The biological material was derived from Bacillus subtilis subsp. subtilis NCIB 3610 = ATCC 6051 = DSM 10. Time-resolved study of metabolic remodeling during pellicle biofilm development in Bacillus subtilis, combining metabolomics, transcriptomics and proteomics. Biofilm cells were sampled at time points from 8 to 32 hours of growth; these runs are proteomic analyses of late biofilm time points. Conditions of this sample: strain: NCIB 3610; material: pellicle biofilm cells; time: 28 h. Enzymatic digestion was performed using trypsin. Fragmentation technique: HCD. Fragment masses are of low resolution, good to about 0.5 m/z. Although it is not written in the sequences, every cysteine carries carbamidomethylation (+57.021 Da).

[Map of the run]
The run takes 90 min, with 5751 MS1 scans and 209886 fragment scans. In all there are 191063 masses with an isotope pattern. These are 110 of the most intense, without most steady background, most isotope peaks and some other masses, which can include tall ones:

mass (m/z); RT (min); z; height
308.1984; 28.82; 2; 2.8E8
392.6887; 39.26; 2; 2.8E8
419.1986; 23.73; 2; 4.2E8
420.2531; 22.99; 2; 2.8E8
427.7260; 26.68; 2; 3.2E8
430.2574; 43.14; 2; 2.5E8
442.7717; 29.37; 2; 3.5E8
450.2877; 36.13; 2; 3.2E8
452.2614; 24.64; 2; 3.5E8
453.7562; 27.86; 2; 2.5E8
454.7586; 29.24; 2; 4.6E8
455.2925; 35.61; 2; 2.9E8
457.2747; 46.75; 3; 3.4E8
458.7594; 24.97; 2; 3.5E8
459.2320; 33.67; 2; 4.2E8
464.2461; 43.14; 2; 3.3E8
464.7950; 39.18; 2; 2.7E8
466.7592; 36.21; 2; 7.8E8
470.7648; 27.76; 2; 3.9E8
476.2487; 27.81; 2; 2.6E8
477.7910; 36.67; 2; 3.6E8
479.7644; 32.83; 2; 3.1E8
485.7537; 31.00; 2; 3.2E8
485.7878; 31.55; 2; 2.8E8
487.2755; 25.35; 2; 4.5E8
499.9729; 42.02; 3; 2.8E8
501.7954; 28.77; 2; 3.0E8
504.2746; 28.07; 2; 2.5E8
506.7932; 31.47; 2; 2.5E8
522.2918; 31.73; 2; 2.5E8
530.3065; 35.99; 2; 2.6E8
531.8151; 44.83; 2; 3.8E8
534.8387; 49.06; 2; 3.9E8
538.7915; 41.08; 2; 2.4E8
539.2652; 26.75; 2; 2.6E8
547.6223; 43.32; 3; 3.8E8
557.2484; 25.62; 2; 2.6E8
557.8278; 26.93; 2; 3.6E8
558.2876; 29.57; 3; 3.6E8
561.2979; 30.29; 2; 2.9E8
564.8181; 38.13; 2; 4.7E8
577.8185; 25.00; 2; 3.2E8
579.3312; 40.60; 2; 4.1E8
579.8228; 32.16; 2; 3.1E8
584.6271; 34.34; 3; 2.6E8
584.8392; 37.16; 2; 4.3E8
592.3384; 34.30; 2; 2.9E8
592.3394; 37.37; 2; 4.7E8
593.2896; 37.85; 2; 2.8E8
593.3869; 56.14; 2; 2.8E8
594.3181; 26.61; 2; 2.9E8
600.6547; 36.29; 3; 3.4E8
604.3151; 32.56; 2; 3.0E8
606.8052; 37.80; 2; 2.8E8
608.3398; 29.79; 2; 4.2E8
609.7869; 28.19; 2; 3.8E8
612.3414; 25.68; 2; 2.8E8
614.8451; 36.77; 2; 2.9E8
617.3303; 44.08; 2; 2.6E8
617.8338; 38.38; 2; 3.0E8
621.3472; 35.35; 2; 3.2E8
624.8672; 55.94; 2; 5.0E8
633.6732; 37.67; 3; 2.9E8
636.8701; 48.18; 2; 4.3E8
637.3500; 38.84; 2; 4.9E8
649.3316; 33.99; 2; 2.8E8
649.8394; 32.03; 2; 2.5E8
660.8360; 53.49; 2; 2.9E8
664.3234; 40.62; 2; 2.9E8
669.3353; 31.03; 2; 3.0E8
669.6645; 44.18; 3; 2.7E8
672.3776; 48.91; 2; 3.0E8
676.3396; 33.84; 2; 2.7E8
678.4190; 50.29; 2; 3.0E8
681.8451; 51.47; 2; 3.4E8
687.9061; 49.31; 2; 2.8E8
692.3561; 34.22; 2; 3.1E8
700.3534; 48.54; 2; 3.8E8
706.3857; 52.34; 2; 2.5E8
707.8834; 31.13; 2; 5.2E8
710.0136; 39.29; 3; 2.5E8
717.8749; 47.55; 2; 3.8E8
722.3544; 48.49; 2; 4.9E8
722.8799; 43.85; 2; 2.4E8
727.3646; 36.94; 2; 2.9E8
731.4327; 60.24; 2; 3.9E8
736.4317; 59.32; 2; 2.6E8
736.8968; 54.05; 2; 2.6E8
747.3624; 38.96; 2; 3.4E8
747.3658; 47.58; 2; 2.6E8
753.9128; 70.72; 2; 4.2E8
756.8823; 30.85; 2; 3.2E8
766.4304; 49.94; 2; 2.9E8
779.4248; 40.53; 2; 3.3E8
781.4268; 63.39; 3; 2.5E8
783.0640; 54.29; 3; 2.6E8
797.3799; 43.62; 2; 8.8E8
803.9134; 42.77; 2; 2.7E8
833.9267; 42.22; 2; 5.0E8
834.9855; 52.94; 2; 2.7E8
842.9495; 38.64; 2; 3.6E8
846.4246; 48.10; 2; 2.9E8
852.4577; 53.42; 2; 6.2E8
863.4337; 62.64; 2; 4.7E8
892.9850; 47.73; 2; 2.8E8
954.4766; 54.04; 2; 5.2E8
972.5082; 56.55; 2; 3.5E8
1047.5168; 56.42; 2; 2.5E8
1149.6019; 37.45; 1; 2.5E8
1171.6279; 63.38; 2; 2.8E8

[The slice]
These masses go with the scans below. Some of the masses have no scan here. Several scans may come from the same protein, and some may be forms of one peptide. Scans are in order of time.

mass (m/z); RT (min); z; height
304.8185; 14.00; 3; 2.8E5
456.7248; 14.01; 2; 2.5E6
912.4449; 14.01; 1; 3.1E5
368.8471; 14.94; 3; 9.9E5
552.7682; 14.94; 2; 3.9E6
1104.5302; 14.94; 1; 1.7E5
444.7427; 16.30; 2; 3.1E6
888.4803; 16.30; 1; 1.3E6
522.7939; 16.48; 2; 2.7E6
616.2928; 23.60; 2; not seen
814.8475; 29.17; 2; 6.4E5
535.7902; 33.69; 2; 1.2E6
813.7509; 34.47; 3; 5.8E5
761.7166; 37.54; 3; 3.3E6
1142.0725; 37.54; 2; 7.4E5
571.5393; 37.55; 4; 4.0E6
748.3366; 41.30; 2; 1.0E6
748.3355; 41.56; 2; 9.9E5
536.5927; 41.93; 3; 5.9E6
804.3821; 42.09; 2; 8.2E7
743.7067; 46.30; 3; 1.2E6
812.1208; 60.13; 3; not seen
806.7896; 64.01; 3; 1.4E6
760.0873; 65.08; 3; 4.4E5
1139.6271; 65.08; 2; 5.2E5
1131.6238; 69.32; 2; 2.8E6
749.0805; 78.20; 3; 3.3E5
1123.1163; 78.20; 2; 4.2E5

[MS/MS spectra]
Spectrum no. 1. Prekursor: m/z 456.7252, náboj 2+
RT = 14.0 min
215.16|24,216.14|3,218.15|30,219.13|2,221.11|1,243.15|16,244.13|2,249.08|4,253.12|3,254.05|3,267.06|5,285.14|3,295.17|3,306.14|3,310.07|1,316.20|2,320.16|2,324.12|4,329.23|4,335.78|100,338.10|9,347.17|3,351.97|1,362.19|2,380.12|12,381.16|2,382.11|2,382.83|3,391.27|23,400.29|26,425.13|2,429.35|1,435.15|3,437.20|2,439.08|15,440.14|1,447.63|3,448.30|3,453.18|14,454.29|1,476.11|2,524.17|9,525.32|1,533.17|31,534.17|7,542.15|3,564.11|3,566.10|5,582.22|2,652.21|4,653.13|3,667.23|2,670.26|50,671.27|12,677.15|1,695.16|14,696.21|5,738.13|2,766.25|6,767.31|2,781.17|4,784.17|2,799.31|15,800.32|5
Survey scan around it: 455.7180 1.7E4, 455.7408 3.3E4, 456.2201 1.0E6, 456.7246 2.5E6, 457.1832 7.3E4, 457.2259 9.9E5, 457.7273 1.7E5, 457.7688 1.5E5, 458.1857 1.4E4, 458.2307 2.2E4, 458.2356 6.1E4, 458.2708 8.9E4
Fragment annotation:
218.15 → y2
347.17 → y3
476.11 → y4
533.17 → y5
267.06 → y5²⁺
670.26 → y6
335.78 → y6²⁺
799.31 → y7
400.29 → y7²⁺
243.15 → b2
380.12 → b3
566.10 → b5
695.16 → b6
766.25 → b7
652.21 → y6-H2O
391.27 → y7-H2O²⁺
362.19 → b3-H2O
215.16 → a2
447.63 → precursor-H2O²⁺
381.16 → b3 iso1
534.17 → y5 iso1
671.27 → y6 iso1
696.21 → b6 iso1
767.31 → b7 iso1
800.32 → y7 iso1
Leading candidate: IEHGEEAK
P(correct): 99%
From: Uncharacterized protein YpgR (ypgR, P54169)

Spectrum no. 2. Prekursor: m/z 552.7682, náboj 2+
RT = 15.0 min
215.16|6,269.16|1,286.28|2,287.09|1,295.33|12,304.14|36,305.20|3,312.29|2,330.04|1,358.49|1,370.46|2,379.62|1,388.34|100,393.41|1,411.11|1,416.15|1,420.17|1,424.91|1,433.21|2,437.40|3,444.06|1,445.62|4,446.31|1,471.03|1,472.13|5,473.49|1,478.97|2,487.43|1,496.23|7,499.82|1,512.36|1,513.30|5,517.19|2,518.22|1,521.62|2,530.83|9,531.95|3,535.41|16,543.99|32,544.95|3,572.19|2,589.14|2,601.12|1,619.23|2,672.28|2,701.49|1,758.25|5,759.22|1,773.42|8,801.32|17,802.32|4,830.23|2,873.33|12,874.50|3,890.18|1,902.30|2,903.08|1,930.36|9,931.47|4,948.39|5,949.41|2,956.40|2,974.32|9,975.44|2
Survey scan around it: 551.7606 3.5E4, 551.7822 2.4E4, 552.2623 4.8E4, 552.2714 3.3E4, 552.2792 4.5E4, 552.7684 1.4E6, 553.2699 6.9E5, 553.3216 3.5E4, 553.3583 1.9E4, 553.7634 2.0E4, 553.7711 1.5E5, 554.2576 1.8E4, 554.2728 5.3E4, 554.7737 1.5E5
Fragment annotation:
304.14 → y2
589.14 → y4
295.33 → y4²⁺
388.34 → y6²⁺
445.62 → y7²⁺
496.23 → y8²⁺
215.16 → b2
672.28 → b6
801.32 → b7
930.36 → b8
572.19 → y4-NH3
758.25 → y6-NH3
873.33 → y7-NH3
974.32 → y8-NH3
773.42 → a7
902.30 → a8
543.99 → precursor-H2O²⁺
759.22 → y6-NH3 iso1
802.32 → b7 iso1
874.50 → y7-NH3 iso1
931.47 → b8 iso1
975.44 → y8-NH3 iso1
Leading candidate: LTDGEREER
P(correct): 99%
From: Uncharacterized protein YpgR (ypgR, P54169)

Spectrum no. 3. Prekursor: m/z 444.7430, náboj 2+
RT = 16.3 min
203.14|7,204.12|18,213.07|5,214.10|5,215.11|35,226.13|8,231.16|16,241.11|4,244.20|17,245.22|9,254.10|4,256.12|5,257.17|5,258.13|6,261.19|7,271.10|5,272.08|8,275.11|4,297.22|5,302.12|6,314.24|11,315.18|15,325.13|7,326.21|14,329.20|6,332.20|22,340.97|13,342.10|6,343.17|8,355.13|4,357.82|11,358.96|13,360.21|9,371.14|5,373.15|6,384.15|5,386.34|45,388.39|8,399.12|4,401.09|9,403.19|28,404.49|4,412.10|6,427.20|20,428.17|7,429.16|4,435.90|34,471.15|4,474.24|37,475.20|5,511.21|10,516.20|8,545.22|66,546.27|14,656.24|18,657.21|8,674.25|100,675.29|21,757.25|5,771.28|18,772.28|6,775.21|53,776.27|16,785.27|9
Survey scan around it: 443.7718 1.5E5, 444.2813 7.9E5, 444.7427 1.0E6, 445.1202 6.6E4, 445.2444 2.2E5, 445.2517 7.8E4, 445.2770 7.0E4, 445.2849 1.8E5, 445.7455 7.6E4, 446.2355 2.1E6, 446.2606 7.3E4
Fragment annotation:
204.12 → y2
332.20 → y3
403.19 → y4
474.24 → y5
545.22 → y6
674.25 → y7
775.21 → y8
388.39 → y8²⁺
215.11 → b2
314.24 → y3-H2O
315.18 → y3-NH3
326.21 → b3-H2O
435.90 → precursor-H2O²⁺
475.20 → y5 iso1
546.27 → y6 iso1
675.29 → y7 iso1
776.27 → y8 iso1
Leading candidate: LTEAAAQGK
P(correct): 99%
From: Uncharacterized protein YpgR (ypgR, P54169)

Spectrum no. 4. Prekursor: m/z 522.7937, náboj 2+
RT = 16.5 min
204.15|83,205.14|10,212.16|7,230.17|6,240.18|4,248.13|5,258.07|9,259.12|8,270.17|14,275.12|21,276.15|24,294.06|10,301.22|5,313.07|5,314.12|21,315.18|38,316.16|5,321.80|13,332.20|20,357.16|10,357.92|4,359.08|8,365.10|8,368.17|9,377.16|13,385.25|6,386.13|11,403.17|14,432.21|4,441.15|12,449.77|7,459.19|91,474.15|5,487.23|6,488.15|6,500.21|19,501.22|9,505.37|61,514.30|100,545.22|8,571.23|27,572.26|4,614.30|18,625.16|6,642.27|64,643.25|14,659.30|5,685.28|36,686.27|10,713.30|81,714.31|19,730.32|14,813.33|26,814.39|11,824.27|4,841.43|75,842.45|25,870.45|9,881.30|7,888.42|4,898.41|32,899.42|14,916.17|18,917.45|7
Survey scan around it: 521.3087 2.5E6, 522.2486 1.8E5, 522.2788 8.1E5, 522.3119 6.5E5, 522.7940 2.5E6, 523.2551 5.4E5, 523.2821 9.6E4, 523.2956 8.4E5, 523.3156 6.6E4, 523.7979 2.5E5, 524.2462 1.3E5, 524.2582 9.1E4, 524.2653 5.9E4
Compared with scan 3, the neutral mass is about 156.10 Da heavier. The peaks in common include that scan's y2, y3, y4, y5 and y6.
Fragment annotation:
204.15 → y2
332.20 → y3
403.17 → y4
474.15 → y5
545.22 → y6
888.42 → y9
270.17 → b2
500.21 → b4
571.23 → b5
642.27 → b6
321.80 → b6²⁺
713.30 → b7
357.16 → b7²⁺
841.43 → b8
898.41 → b9
314.12 → y3-H2O
385.25 → y4-H2O
386.13 → y4-NH3
824.27 → b8-NH3
881.30 → b9-NH3
614.30 → a6
870.45 → y9-H2O or a9
501.22 → b4 iso1
572.26 → b5 iso1
643.25 → b6 iso1
714.31 → b7 iso1
842.45 → b8 iso1
899.42 → b9 iso1
Leading candidate: RLTEAAAQGK
P(correct): 99%
From: Uncharacterized protein YpgR (ypgR, P54169)

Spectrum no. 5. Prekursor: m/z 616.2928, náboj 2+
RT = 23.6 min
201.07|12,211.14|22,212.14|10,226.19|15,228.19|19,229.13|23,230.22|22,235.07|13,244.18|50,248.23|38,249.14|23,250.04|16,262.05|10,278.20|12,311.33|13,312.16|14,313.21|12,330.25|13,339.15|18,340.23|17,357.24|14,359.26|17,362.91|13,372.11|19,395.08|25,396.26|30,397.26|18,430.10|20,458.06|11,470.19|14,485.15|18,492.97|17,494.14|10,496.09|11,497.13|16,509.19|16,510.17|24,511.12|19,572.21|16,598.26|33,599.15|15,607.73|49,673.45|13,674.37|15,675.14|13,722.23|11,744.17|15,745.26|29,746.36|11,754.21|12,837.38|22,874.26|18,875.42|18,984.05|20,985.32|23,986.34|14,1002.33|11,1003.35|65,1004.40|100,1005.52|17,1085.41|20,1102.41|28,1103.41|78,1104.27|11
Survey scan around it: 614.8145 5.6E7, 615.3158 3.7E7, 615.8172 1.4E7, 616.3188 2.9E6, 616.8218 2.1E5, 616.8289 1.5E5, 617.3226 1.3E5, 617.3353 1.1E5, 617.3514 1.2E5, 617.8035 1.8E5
Fragment annotation:
244.18 → y2
359.26 → y3
235.07 → b2
372.11 → b3
485.15 → b4
1085.41 → b9
226.19 → y2-H2O
607.73 → precursor-H2O²⁺
Leading candidate: YAHLEQMDPK
P(correct): 90%
From: Uncharacterized protein YpgR (ypgR, P54169)

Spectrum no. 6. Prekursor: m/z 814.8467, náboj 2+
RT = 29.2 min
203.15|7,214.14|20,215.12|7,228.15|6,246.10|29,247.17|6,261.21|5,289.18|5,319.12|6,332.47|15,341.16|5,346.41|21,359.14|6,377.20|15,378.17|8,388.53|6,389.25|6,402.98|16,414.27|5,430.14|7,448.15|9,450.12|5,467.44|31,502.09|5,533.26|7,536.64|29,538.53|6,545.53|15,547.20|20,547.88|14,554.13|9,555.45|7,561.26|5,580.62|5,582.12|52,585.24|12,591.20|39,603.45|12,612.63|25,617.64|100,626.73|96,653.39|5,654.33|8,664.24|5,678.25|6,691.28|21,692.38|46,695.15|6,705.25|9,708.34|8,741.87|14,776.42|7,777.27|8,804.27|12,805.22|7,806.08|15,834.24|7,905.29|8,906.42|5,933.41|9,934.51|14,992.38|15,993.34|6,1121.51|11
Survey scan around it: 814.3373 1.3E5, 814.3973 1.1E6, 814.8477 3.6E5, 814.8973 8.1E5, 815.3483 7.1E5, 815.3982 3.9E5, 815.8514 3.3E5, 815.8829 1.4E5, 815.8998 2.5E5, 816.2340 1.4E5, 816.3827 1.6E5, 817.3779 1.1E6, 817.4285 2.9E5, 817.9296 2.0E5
Fragment annotation:
289.18 → y2
547.20 → y4
705.25 → y6
834.24 → y7
905.29 → y8
992.38 → y9
1121.51 → y10
561.26 → y10²⁺
626.73 → y11²⁺
377.20 → b4
359.14 → b4-H2O
777.27 → b8-H2O
806.08 → precursor-H2O²⁺
Leading candidate: TAFGMESAESAEENR
P(correct): 99%
From: Uncharacterized protein YpgR (ypgR, P54169)

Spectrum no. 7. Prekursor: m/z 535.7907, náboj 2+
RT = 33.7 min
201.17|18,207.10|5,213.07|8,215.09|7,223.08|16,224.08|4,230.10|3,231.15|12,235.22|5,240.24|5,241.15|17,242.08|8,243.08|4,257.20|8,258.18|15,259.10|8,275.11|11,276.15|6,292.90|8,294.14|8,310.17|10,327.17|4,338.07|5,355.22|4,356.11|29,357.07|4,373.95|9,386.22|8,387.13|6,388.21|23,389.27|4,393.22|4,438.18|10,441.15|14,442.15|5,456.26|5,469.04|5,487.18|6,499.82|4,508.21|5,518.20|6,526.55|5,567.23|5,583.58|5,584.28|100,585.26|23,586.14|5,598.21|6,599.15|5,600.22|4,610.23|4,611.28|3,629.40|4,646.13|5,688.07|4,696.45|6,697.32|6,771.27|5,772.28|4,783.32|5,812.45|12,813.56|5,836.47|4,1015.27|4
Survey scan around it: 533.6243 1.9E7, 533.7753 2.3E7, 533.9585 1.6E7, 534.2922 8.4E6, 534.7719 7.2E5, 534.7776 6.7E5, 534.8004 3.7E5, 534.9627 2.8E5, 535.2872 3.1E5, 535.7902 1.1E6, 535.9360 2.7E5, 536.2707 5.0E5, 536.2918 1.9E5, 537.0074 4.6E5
Fragment annotation:
275.11 → y2
388.21 → y3
584.28 → y5
812.45 → y7
373.95 → b3
257.20 → y2-H2O
258.18 → y2-NH3
241.15 → b2-H2O
356.11 → b3-H2O
231.15 → a2
357.07 → b3-H2O iso1
389.27 → y3 iso1
585.26 → y5 iso1
813.56 → y7 iso1
Leading candidate: EEDIPVLQK
P(correct): 99%
From: Uncharacterized protein YpgR (ypgR, P54169)

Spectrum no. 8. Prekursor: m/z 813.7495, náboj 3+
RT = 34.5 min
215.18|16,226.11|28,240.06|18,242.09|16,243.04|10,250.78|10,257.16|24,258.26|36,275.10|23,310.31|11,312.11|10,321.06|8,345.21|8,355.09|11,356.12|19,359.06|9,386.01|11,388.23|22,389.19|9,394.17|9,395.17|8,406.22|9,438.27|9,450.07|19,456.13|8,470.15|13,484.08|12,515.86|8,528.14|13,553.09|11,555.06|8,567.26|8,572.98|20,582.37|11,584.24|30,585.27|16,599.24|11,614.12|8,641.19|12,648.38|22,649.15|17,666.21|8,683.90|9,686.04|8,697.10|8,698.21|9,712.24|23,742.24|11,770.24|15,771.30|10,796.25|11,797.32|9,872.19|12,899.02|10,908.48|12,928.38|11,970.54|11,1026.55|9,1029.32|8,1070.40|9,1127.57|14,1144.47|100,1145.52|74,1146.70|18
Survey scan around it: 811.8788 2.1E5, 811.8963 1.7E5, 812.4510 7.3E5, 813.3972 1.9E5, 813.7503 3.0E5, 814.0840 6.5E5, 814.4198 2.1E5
Relative to scan 7, the neutral mass is about 1368.66 Da heavier. Recurring here: scan 7's y2, y3 and y5.
Fragment annotation:
275.10 → y2
388.23 → y3
584.24 → y5
1070.40 → y9
648.38 → y11²⁺
528.14 → b4
641.19 → b5
321.06 → b5²⁺
770.24 → b6
1029.32 → b8
1144.47 → b9
928.38 → b15²⁺
1026.55 → b17²⁺
470.15 → y4-NH3
567.26 → y5-NH3
742.24 → a6
1145.52 → b9 iso1
Leading candidate: RYAHLEQMDPKEEDIPVLQK
P(correct): 99%
From: Uncharacterized protein YpgR (ypgR, P54169)

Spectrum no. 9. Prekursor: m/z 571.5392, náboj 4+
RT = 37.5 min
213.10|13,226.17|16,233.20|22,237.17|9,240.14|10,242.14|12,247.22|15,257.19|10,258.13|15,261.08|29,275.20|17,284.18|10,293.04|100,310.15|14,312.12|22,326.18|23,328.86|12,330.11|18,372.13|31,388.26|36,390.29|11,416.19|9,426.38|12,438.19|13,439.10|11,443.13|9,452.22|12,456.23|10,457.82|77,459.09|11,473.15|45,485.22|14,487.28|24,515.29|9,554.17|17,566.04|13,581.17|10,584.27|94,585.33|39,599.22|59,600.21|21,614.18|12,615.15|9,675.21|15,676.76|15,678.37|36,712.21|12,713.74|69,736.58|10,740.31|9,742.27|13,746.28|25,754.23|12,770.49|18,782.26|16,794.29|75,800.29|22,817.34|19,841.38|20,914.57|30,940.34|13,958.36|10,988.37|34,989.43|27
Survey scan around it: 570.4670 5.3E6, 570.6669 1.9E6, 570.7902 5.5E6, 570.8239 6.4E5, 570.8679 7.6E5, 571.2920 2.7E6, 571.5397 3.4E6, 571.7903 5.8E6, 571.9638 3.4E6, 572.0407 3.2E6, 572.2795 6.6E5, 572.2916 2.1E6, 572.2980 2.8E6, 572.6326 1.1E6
Against scan 8, the neutral mass is about 156.10 Da lighter. Recurring here: scan 8's y2, y3 and y5. Shifted by that mass: that scan's b4 to 372.13 (b3 here), b5 to 485.22 (b4 here), b6 to 614.18 (b5 here), b9 to 988.37 (b8 here).
Fragment annotation:
275.20 → y2
388.26 → y3
487.28 → y4
584.27 → y5
372.13 → b3
485.22 → b4
614.18 → b5
742.27 → b6
988.37 → b8
736.58 → b12²⁺
794.29 → b13²⁺
258.13 → y2-NH3
841.38 → b14-H2O²⁺
585.33 → y5 iso1
989.43 → b8 iso1
Leading candidate: YAHLEQMDPKEEDIPVLQK
P(correct): 99%
From: Uncharacterized protein YpgR (ypgR, P54169)

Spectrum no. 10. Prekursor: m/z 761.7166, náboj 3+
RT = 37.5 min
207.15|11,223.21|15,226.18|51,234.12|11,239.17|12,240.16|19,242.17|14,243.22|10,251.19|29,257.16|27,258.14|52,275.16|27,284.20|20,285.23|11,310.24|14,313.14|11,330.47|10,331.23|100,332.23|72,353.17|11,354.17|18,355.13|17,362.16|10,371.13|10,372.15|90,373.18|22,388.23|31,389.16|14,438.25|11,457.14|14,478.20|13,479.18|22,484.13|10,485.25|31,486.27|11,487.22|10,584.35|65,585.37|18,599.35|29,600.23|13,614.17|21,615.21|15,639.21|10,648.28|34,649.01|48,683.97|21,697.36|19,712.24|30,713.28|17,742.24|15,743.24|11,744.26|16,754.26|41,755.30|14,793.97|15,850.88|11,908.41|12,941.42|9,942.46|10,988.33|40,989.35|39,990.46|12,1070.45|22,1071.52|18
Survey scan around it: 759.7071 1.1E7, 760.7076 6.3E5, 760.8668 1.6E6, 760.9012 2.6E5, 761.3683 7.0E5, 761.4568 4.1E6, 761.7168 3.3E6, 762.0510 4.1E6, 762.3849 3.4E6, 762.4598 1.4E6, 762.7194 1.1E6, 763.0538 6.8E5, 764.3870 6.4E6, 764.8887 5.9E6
Same neutral mass as scan 9, at another charge and at about the same time. The peaks in common include scan 9's b3, b4, b6, b8, b13²⁺, y2, y3 and y5.
Fragment annotation:
275.16 → y2
388.23 → y3
584.35 → y5
697.36 → y6
941.42 → y8
648.28 → y11²⁺
372.15 → b3
485.25 → b4
742.24 → b6
988.33 → b8
793.97 → b13²⁺
850.88 → b14²⁺
257.16 → y2-H2O
258.14 → y2-NH3
354.17 → b3-H2O
207.15 → a2
373.18 → b3 iso1
486.27 → b4 iso1
585.37 → y5 iso1
Leading candidate: YAHLEQMDPKEEDIPVLQK
P(correct): 99%
From: Uncharacterized protein YpgR (ypgR, P54169)

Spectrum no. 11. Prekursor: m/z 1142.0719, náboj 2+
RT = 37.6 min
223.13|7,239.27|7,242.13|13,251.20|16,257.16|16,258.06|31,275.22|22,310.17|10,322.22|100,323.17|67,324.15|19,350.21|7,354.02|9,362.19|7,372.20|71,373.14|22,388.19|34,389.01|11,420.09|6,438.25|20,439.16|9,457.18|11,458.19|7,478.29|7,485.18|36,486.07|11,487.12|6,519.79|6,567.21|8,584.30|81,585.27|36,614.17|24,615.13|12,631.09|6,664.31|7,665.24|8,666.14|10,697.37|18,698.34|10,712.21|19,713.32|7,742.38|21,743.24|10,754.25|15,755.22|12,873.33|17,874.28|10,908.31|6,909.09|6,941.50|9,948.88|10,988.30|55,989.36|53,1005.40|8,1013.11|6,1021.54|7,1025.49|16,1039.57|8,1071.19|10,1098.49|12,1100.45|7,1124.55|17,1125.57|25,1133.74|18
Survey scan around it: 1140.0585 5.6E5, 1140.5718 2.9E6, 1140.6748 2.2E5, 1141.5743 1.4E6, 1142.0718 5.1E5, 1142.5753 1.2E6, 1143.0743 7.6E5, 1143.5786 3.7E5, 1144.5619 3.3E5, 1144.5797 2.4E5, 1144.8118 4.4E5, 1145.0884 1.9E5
The same neutral mass as scan 10, at another charge and at about the same time. Shared peaks include scan 10's b4, b6, b8, y2, y3, y5, y6 and y8.
Fragment annotation:
275.22 → y2
388.19 → y3
584.30 → y5
697.37 → y6
941.50 → y8
372.20 → b3
485.18 → b4
614.17 → b5
742.38 → b6
873.33 → b7
988.30 → b8
257.16 → y2-H2O
258.06 → y2-NH3
567.21 → y5-NH3
354.02 → b3-H2O
457.18 → a4
373.14 → b3 iso1
389.01 → y3 iso1
486.07 → b4 iso1
585.27 → y5 iso1
615.13 → b5 iso1
698.34 → y6 iso1
743.24 → b6 iso1
874.28 → b7 iso1
Leading candidate: YAHLEQMDPKEEDIPVLQK
P(correct): 99%
From: Uncharacterized protein YpgR (ypgR, P54169)

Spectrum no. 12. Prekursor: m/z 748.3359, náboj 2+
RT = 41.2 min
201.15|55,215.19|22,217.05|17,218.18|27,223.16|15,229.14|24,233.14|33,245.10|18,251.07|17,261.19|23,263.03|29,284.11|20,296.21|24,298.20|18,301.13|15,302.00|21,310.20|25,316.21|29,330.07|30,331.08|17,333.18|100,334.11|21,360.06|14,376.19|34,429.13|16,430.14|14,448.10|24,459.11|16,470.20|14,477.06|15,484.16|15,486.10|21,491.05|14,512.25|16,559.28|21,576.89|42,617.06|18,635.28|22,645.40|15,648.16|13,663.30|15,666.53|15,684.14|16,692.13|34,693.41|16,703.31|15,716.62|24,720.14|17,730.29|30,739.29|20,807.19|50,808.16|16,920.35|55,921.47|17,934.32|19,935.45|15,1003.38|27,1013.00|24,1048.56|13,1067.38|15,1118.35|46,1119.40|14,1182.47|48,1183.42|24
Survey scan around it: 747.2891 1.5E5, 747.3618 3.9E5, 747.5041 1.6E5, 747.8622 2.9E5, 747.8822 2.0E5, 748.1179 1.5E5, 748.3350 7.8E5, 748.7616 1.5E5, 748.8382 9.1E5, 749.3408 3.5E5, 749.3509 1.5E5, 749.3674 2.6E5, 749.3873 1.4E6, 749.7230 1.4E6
Fragment annotation:
333.18 → y2
448.10 → y3
576.89 → y4
692.13 → y5
807.19 → y6
920.35 → y7
1067.38 → y8
1182.47 → y9
648.16 → y10²⁺
201.15 → b2
429.13 → b4
1048.56 → b9
296.21 → b3-H2O
739.29 → precursor-H2O²⁺
808.16 → y6 iso1
921.47 → y7 iso1
1183.42 → y9 iso1
Leading candidate: VTLDM[+15.9949]LDDEDWK
P(correct): 99%
From: Uncharacterized protein YpgR (ypgR, P54169)

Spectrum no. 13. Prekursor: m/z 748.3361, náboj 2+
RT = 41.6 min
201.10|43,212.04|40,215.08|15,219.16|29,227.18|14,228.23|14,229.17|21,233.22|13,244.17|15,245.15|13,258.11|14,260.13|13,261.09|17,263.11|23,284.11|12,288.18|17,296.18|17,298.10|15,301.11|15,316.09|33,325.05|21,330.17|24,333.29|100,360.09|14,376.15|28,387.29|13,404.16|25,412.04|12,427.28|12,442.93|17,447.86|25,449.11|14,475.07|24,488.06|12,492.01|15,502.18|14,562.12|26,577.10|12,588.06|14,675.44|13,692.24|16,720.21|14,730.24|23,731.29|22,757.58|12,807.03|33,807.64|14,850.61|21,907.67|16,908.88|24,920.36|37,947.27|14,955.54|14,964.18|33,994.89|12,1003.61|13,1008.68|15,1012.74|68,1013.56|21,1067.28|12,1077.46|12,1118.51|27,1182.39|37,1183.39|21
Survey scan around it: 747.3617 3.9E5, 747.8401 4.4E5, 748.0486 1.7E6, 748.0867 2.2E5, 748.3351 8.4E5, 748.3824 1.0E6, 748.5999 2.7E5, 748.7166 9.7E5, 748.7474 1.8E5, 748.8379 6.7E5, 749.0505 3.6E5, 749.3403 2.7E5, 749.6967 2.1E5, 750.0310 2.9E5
The same precursor as scan 12 and at about the same time. Shared peaks include scan 12's b2, y2, y4, y5, y6, y7, y8 and y9.
Fragment annotation:
333.29 → y2
577.10 → y4
692.24 → y5
807.03 → y6
404.16 → y6²⁺
920.36 → y7
1067.28 → y8
1182.39 → y9
201.10 → b2
316.09 → y2-NH3
296.18 → b3-H2O
1183.39 → y9 iso1
Leading candidate: VTLDM[+15.9949]LDDEDWK
P(correct): 99%
From: Uncharacterized protein YpgR (ypgR, P54169)

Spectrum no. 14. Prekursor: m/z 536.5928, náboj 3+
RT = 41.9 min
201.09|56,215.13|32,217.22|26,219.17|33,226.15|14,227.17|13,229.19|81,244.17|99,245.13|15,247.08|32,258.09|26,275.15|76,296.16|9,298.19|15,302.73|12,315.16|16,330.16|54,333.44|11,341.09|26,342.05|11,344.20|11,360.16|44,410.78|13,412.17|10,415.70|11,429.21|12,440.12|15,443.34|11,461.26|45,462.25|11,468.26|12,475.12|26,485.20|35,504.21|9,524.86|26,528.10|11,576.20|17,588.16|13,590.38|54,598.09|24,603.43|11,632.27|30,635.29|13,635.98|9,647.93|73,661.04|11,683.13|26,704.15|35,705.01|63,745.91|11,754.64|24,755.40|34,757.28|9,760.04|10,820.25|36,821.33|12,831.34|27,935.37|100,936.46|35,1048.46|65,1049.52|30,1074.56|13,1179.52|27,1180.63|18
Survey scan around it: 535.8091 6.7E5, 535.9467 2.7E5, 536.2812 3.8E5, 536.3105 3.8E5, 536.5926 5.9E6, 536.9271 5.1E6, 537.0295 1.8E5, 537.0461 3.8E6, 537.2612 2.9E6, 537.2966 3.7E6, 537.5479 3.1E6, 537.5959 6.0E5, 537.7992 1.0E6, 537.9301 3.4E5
Compared with scan 12, the neutral mass is about 112.10 Da heavier. Recurring here: that scan's b2 and b4. Shifted by that mass, divided by the ion's charge: scan 12's y8 to 1179.52 (y9 here), y10²⁺ to 704.15 (y11²⁺ here).
Fragment annotation:
275.15 → y2
461.26 → y3
576.20 → y4
820.25 → y6
410.78 → y6²⁺
935.37 → y7
468.26 → y7²⁺
1048.46 → y8
524.86 → y8²⁺
1179.52 → y9
590.38 → y9²⁺
647.93 → y10²⁺
704.15 → y11²⁺
201.09 → b2
429.21 → b4
745.91 → y12-H2O²⁺
296.16 → b3-H2O
462.25 → y3 iso1
821.33 → y6 iso1
936.46 → y7 iso1
1049.52 → y8 iso1
1180.63 → y9 iso1
Leading candidate: VTLDMLDDEDWKK
P(correct): 99%
From: Uncharacterized protein YpgR (ypgR, P54169)

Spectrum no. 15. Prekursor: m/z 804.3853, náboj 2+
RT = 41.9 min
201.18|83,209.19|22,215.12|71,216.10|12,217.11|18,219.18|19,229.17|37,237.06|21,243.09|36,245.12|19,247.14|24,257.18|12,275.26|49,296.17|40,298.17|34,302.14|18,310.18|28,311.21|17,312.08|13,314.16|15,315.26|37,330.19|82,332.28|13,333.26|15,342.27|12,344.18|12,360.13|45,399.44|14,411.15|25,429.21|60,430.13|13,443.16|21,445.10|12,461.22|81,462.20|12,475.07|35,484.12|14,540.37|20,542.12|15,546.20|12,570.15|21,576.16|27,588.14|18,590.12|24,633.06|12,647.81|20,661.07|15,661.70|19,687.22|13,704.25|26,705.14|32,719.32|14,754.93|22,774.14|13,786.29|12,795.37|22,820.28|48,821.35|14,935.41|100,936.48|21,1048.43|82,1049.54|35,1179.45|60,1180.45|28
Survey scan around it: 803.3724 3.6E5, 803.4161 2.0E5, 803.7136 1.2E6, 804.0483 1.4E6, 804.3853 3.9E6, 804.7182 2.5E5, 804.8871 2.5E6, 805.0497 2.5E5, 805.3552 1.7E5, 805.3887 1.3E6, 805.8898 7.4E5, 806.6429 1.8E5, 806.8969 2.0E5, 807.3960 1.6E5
The same neutral mass as scan 14, at another charge and at about the same time. The peaks in common include that scan's y4, y6, y7, y8, y9, y9²⁺, y10²⁺ and y11²⁺.
Fragment annotation:
275.26 → y2
461.22 → y3
576.16 → y4
705.14 → y5
820.28 → y6
935.41 → y7
1048.43 → y8
1179.45 → y9
590.12 → y9²⁺
647.81 → y10²⁺
704.25 → y11²⁺
754.93 → y12²⁺
201.18 → b2
314.16 → b3
429.21 → b4
257.18 → y2-H2O
443.16 → y3-H2O
687.22 → y5-H2O
296.17 → b3-H2O
411.15 → b4-H2O
542.12 → b5-H2O
795.37 → precursor-H2O²⁺
430.13 → b4 iso1
462.20 → y3 iso1
821.35 → y6 iso1
936.48 → y7 iso1
1049.54 → y8 iso1
1180.45 → y9 iso1
Leading candidate: VTLDMLDDEDWKK
P(correct): 99%
From: Uncharacterized protein YpgR (ypgR, P54169)

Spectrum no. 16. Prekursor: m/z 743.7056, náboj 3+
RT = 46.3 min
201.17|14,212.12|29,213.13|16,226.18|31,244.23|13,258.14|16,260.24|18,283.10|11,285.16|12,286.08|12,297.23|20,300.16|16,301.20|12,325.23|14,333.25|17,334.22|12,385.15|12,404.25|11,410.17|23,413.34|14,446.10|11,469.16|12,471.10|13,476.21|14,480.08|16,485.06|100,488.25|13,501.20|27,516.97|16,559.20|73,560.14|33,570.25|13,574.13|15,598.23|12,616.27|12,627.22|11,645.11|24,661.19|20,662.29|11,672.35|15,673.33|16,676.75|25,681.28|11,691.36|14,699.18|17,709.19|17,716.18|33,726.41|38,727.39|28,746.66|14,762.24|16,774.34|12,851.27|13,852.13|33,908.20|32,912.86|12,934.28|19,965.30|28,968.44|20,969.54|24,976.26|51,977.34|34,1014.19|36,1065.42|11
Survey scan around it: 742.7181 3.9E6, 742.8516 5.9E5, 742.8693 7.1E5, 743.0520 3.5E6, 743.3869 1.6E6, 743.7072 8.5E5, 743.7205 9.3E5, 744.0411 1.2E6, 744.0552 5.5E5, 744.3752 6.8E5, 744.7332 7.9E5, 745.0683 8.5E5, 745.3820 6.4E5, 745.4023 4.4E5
Fragment annotation:
260.24 → y2
559.20 → y5
672.35 → y6
968.44 → y9
627.22 → y12²⁺
258.14 → b2
501.20 → b5
661.19 → b6
774.34 → b7
976.26 → b9
574.13 → b11²⁺
560.14 → y5 iso1
977.34 → b9 iso1
Leading candidate: RTAGDCLSDIGDPQAIPAMIK
P(correct): 99%
From: Uncharacterized protein YpgR (ypgR, P54169)

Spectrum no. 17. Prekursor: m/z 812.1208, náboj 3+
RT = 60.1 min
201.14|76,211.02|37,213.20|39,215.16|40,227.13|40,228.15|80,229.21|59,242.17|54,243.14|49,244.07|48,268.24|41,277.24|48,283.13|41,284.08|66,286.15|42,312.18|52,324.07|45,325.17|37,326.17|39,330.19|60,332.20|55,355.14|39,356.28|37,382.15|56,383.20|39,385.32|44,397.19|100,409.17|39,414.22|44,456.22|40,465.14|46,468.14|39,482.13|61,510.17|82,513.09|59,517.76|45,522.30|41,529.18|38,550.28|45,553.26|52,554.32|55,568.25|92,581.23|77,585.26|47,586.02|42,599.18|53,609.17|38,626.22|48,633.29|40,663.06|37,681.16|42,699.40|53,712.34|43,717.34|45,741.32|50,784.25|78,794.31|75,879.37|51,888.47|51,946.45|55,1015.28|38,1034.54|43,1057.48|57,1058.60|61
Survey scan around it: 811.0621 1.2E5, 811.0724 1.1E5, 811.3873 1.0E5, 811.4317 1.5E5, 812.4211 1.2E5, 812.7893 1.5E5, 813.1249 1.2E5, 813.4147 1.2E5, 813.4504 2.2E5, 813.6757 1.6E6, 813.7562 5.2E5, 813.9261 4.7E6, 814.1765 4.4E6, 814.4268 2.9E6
Fragment annotation:
633.29 → y5
1057.48 → y9
554.32 → b5
717.34 → b6
1034.54 → b9
Leading candidate: RQAVVYLGM[+15.9949]IETPDVLPLLYK
P(correct): 90%
From: Uncharacterized protein YpgR (ypgR, P54169)

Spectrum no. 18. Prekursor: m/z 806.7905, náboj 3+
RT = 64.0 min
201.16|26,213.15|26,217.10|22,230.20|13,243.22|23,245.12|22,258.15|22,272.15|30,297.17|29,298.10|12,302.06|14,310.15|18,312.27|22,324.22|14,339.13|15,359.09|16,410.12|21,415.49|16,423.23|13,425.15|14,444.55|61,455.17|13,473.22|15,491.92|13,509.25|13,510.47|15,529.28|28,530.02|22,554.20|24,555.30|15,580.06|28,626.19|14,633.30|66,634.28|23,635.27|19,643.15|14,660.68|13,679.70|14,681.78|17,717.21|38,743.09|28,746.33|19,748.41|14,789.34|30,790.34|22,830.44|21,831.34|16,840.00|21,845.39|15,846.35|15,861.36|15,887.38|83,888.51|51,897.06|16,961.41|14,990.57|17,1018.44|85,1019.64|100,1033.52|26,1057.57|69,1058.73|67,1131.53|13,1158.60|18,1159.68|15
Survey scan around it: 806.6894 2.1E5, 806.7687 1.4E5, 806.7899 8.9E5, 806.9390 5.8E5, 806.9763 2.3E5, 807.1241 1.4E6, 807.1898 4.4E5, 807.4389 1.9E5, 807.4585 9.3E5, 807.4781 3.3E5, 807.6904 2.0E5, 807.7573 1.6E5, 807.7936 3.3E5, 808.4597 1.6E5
Against scan 17, this peptide measures about 15.99 Da lighter. The peaks in common include scan 17's b5, b6, y5 and y9. Moved by the same mass: scan 17's b9 to 1018.44.
Fragment annotation:
310.15 → y2
423.23 → y3
633.30 → y5
746.33 → y6
845.39 → y7
1057.57 → y9
529.28 → y9²⁺
1158.60 → y10
580.06 → y10²⁺
455.17 → b4
554.20 → b5
717.21 → b6
359.09 → b6²⁺
830.44 → b7
887.38 → b8
444.55 → b8²⁺
1018.44 → b9
681.78 → b12²⁺
1131.53 → b10 or y20²⁺
634.28 → y5 iso1
888.51 → b8 iso1
1159.68 → y10 iso1
Leading candidate: RQAVVYLGMIETPDVLPLLYK
P(correct): 99%
From: Uncharacterized protein YpgR (ypgR, P54169)

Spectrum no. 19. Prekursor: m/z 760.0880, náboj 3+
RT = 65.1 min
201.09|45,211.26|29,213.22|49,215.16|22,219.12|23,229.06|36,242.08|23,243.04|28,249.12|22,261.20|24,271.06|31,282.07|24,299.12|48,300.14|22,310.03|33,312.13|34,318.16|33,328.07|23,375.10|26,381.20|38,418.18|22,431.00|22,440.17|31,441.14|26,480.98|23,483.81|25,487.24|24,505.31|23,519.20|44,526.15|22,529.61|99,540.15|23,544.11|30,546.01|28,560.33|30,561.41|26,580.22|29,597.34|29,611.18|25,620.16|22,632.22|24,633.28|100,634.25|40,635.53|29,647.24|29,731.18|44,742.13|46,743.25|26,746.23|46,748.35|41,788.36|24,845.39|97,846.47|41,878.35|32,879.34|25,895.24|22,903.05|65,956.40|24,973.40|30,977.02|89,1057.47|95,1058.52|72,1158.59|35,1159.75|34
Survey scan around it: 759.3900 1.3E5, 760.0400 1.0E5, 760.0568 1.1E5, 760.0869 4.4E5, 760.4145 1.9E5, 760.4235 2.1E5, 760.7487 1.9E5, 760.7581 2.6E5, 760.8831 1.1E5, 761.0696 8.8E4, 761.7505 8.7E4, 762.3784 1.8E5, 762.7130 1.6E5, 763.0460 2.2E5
Against scan 17, this peptide measures about 156.10 Da lighter. Recurring here: that scan's y5 and y9. Shifted by that mass: scan 17's b9 to 878.35 (b8 here).
Fragment annotation:
310.03 → y2
633.28 → y5
746.23 → y6
845.39 → y7
1057.47 → y9
1158.59 → y10
580.22 → y10²⁺
299.12 → b3
731.18 → b7
878.35 → b8
611.18 → b11²⁺
282.07 → b3-NH3
544.11 → b5-NH3
973.40 → b9-H2O
271.06 → a3
634.25 → y5 iso1
846.47 → y7 iso1
1058.52 → y9 iso1
Leading candidate: QAVVYLGM[+15.9949]IETPDVLPLLYK
P(correct): 99%
From: Uncharacterized protein YpgR (ypgR, P54169)

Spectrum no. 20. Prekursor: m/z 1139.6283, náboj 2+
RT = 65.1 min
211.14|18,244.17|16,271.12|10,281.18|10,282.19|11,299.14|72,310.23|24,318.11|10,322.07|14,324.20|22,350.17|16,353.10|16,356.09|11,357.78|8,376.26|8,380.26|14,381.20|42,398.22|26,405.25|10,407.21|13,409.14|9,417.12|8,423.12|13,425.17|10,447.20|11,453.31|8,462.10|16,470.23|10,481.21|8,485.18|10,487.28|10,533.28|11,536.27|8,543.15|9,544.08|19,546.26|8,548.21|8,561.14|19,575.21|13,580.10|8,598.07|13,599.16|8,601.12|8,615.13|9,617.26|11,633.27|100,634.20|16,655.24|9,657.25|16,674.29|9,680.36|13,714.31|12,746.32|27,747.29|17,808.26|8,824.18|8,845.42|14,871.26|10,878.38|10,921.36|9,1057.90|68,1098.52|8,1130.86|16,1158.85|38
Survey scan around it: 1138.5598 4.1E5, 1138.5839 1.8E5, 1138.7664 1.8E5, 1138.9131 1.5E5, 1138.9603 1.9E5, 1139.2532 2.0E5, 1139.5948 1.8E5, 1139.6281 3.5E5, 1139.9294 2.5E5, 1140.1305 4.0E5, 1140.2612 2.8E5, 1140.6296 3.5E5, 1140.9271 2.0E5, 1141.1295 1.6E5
Same neutral mass as scan 19, in a different charge state and at about the same time. The peaks in common include that scan's b8, y2, y5, y6, y7, y9, y10 and y10²⁺.
Fragment annotation:
310.23 → y2
423.12 → y3
536.27 → y4
633.27 → y5
746.32 → y6
845.42 → y7
1057.90 → y9
1158.85 → y10
580.10 → y10²⁺
299.14 → b3
398.22 → b4
561.14 → b5
674.29 → b6
878.38 → b8
405.25 → y3-H2O
281.18 → b3-H2O
282.19 → b3-NH3
380.26 → b4-H2O
381.20 → b4-NH3
543.15 → b5-H2O
657.25 → b6-NH3
714.31 → b7-NH3
271.12 → a3
533.28 → a5
1130.86 → precursor-H2O²⁺
634.20 → y5 iso1
747.29 → y6 iso1
Leading candidate: QAVVYLGM[+15.9949]IETPDVLPLLYK
P(correct): 99%
From: Uncharacterized protein YpgR (ypgR, P54169)

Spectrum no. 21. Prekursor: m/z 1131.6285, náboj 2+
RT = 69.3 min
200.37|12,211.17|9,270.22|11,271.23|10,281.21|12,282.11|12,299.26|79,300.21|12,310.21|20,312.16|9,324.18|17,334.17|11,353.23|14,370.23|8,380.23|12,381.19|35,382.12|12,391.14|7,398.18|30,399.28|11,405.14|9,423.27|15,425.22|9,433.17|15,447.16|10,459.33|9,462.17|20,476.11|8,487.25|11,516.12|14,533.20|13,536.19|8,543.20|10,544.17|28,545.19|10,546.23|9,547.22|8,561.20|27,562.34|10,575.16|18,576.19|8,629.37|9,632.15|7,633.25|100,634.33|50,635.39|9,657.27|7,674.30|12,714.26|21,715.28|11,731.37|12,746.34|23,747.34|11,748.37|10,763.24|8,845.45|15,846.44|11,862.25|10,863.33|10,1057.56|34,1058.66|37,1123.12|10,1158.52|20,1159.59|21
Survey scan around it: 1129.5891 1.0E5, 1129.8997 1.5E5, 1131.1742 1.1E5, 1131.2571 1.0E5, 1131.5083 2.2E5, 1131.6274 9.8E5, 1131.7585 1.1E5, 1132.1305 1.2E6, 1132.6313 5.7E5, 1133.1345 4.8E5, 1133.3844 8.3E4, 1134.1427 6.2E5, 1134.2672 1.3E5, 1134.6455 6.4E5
Compared with scan 20, the neutral mass is about 16.00 Da lighter. Shared peaks include scan 20's y2, y3, y4, y5, y6, y7, y9 and y10. Shifted by that mass: scan 20's b8 to 862.25.
Fragment annotation:
310.21 → y2
423.27 → y3
536.19 → y4
633.25 → y5
746.34 → y6
845.45 → y7
1057.56 → y9
1158.52 → y10
299.26 → b3
398.18 → b4
561.20 → b5
674.30 → b6
731.37 → b7
862.25 → b8
405.14 → y3-H2O
1058.66 → y19-H2O²⁺
281.21 → b3-H2O
380.23 → b4-H2O
381.19 → b4-NH3
543.20 → b5-H2O
544.17 → b5-NH3
657.27 → b6-NH3
714.26 → b7-NH3
370.23 → a4
533.20 → a5
382.12 → b4-NH3 iso1
399.28 → b4 iso1
545.19 → b5-NH3 iso1
562.34 → b5 iso1
634.33 → y5 iso1
715.28 → b7-NH3 iso1
747.34 → y6 iso1
Leading candidate: QAVVYLGMIETPDVLPLLYK
P(correct): 99%
From: Uncharacterized protein YpgR (ypgR, P54169)

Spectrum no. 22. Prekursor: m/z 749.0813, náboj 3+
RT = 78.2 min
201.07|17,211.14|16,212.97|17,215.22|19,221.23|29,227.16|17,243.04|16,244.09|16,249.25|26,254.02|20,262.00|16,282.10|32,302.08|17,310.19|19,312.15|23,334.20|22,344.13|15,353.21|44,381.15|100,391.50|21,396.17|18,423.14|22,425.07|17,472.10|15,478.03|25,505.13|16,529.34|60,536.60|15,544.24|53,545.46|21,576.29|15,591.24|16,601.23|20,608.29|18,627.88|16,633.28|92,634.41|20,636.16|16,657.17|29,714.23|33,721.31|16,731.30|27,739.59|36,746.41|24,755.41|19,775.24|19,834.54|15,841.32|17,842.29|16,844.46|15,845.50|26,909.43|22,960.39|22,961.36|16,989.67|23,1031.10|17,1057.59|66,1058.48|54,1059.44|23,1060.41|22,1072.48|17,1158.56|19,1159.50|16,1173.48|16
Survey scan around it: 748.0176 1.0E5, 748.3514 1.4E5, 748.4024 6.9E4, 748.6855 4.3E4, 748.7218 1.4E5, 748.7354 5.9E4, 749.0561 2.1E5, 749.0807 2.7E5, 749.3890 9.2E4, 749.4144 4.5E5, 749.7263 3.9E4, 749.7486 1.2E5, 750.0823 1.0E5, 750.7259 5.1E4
Compared with scan 21, this peptide measures about 17.02 Da lighter. Shared peaks include that scan's y2, y5, y6, y7, y9 and y10. Moved by the same mass: scan 21's b3 to 282.10, b4 to 381.15, b7 to 714.23.
Fragment annotation:
310.19 → y2
633.28 → y5
746.41 → y6
845.50 → y7
960.39 → y8
1057.59 → y9
529.34 → y9²⁺
1158.56 → y10
282.10 → b3
381.15 → b4
714.23 → b7
254.02 → a3
353.21 → a4
544.24 → b5 or b10²⁺
634.41 → y5 iso1
961.36 → y8 iso1
1058.48 → y9 iso1
1159.50 → y10 iso1
Leading candidate: [-17.0265]-QAVVYLGMIETPDVLPLLYK
P(correct): 99%
From: Uncharacterized protein YpgR (ypgR, P54169)

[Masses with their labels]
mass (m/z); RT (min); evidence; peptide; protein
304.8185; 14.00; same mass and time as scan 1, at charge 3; IEHGEEAK; ypgR
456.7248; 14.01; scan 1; IEHGEEAK; ypgR
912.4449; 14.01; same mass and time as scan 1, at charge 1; IEHGEEAK; ypgR
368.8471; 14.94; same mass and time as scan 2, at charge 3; LTDGEREER; ypgR
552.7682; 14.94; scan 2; LTDGEREER; ypgR
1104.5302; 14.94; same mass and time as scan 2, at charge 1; LTDGEREER; ypgR
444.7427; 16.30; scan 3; LTEAAAQGK; ypgR
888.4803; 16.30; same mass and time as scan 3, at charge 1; LTEAAAQGK; ypgR
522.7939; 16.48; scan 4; RLTEAAAQGK; ypgR
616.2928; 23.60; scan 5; YAHLEQMDPK; ypgR
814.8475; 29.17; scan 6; TAFGMESAESAEENR; ypgR
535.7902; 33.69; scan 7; EEDIPVLQK; ypgR
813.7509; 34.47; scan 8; RYAHLEQMDPKEEDIPVLQK; ypgR
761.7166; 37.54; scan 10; YAHLEQMDPKEEDIPVLQK; ypgR
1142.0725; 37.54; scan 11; YAHLEQMDPKEEDIPVLQK; ypgR
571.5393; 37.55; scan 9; YAHLEQMDPKEEDIPVLQK; ypgR
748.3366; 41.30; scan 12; VTLDM[+15.9949]LDDEDWK; ypgR
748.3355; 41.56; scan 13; VTLDM[+15.9949]LDDEDWK; ypgR
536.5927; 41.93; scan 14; VTLDMLDDEDWKK; ypgR
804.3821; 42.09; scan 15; VTLDMLDDEDWKK; ypgR
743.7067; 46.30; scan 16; RTAGDCLSDIGDPQAIPAMIK; ypgR
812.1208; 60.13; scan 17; RQAVVYLGM[+15.9949]IETPDVLPLLYK; ypgR
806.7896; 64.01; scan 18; RQAVVYLGMIETPDVLPLLYK; ypgR
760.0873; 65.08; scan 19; QAVVYLGM[+15.9949]IETPDVLPLLYK; ypgR
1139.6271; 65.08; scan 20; QAVVYLGM[+15.9949]IETPDVLPLLYK; ypgR
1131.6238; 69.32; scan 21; QAVVYLGMIETPDVLPLLYK; ypgR
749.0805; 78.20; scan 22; [-17.0265]-QAVVYLGMIETPDVLPLLYK; ypgR
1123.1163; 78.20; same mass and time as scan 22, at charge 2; [-17.0265]-QAVVYLGMIETPDVLPLLYK; ypgR

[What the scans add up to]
- Scans 1, 2, 3, 4, 5, 6, 7, 8, 9, 10, 11, 12, 13, 14, 15, 16, 17, 18, 19, 20, 21 and 22: 14 peptides of Uncharacterized protein YpgR (ypgR, P54169). These scans cover residues 81-95, 120-128, 187-196, 210-242, 253-273, 284-304 and 355-362 of its 377 residues.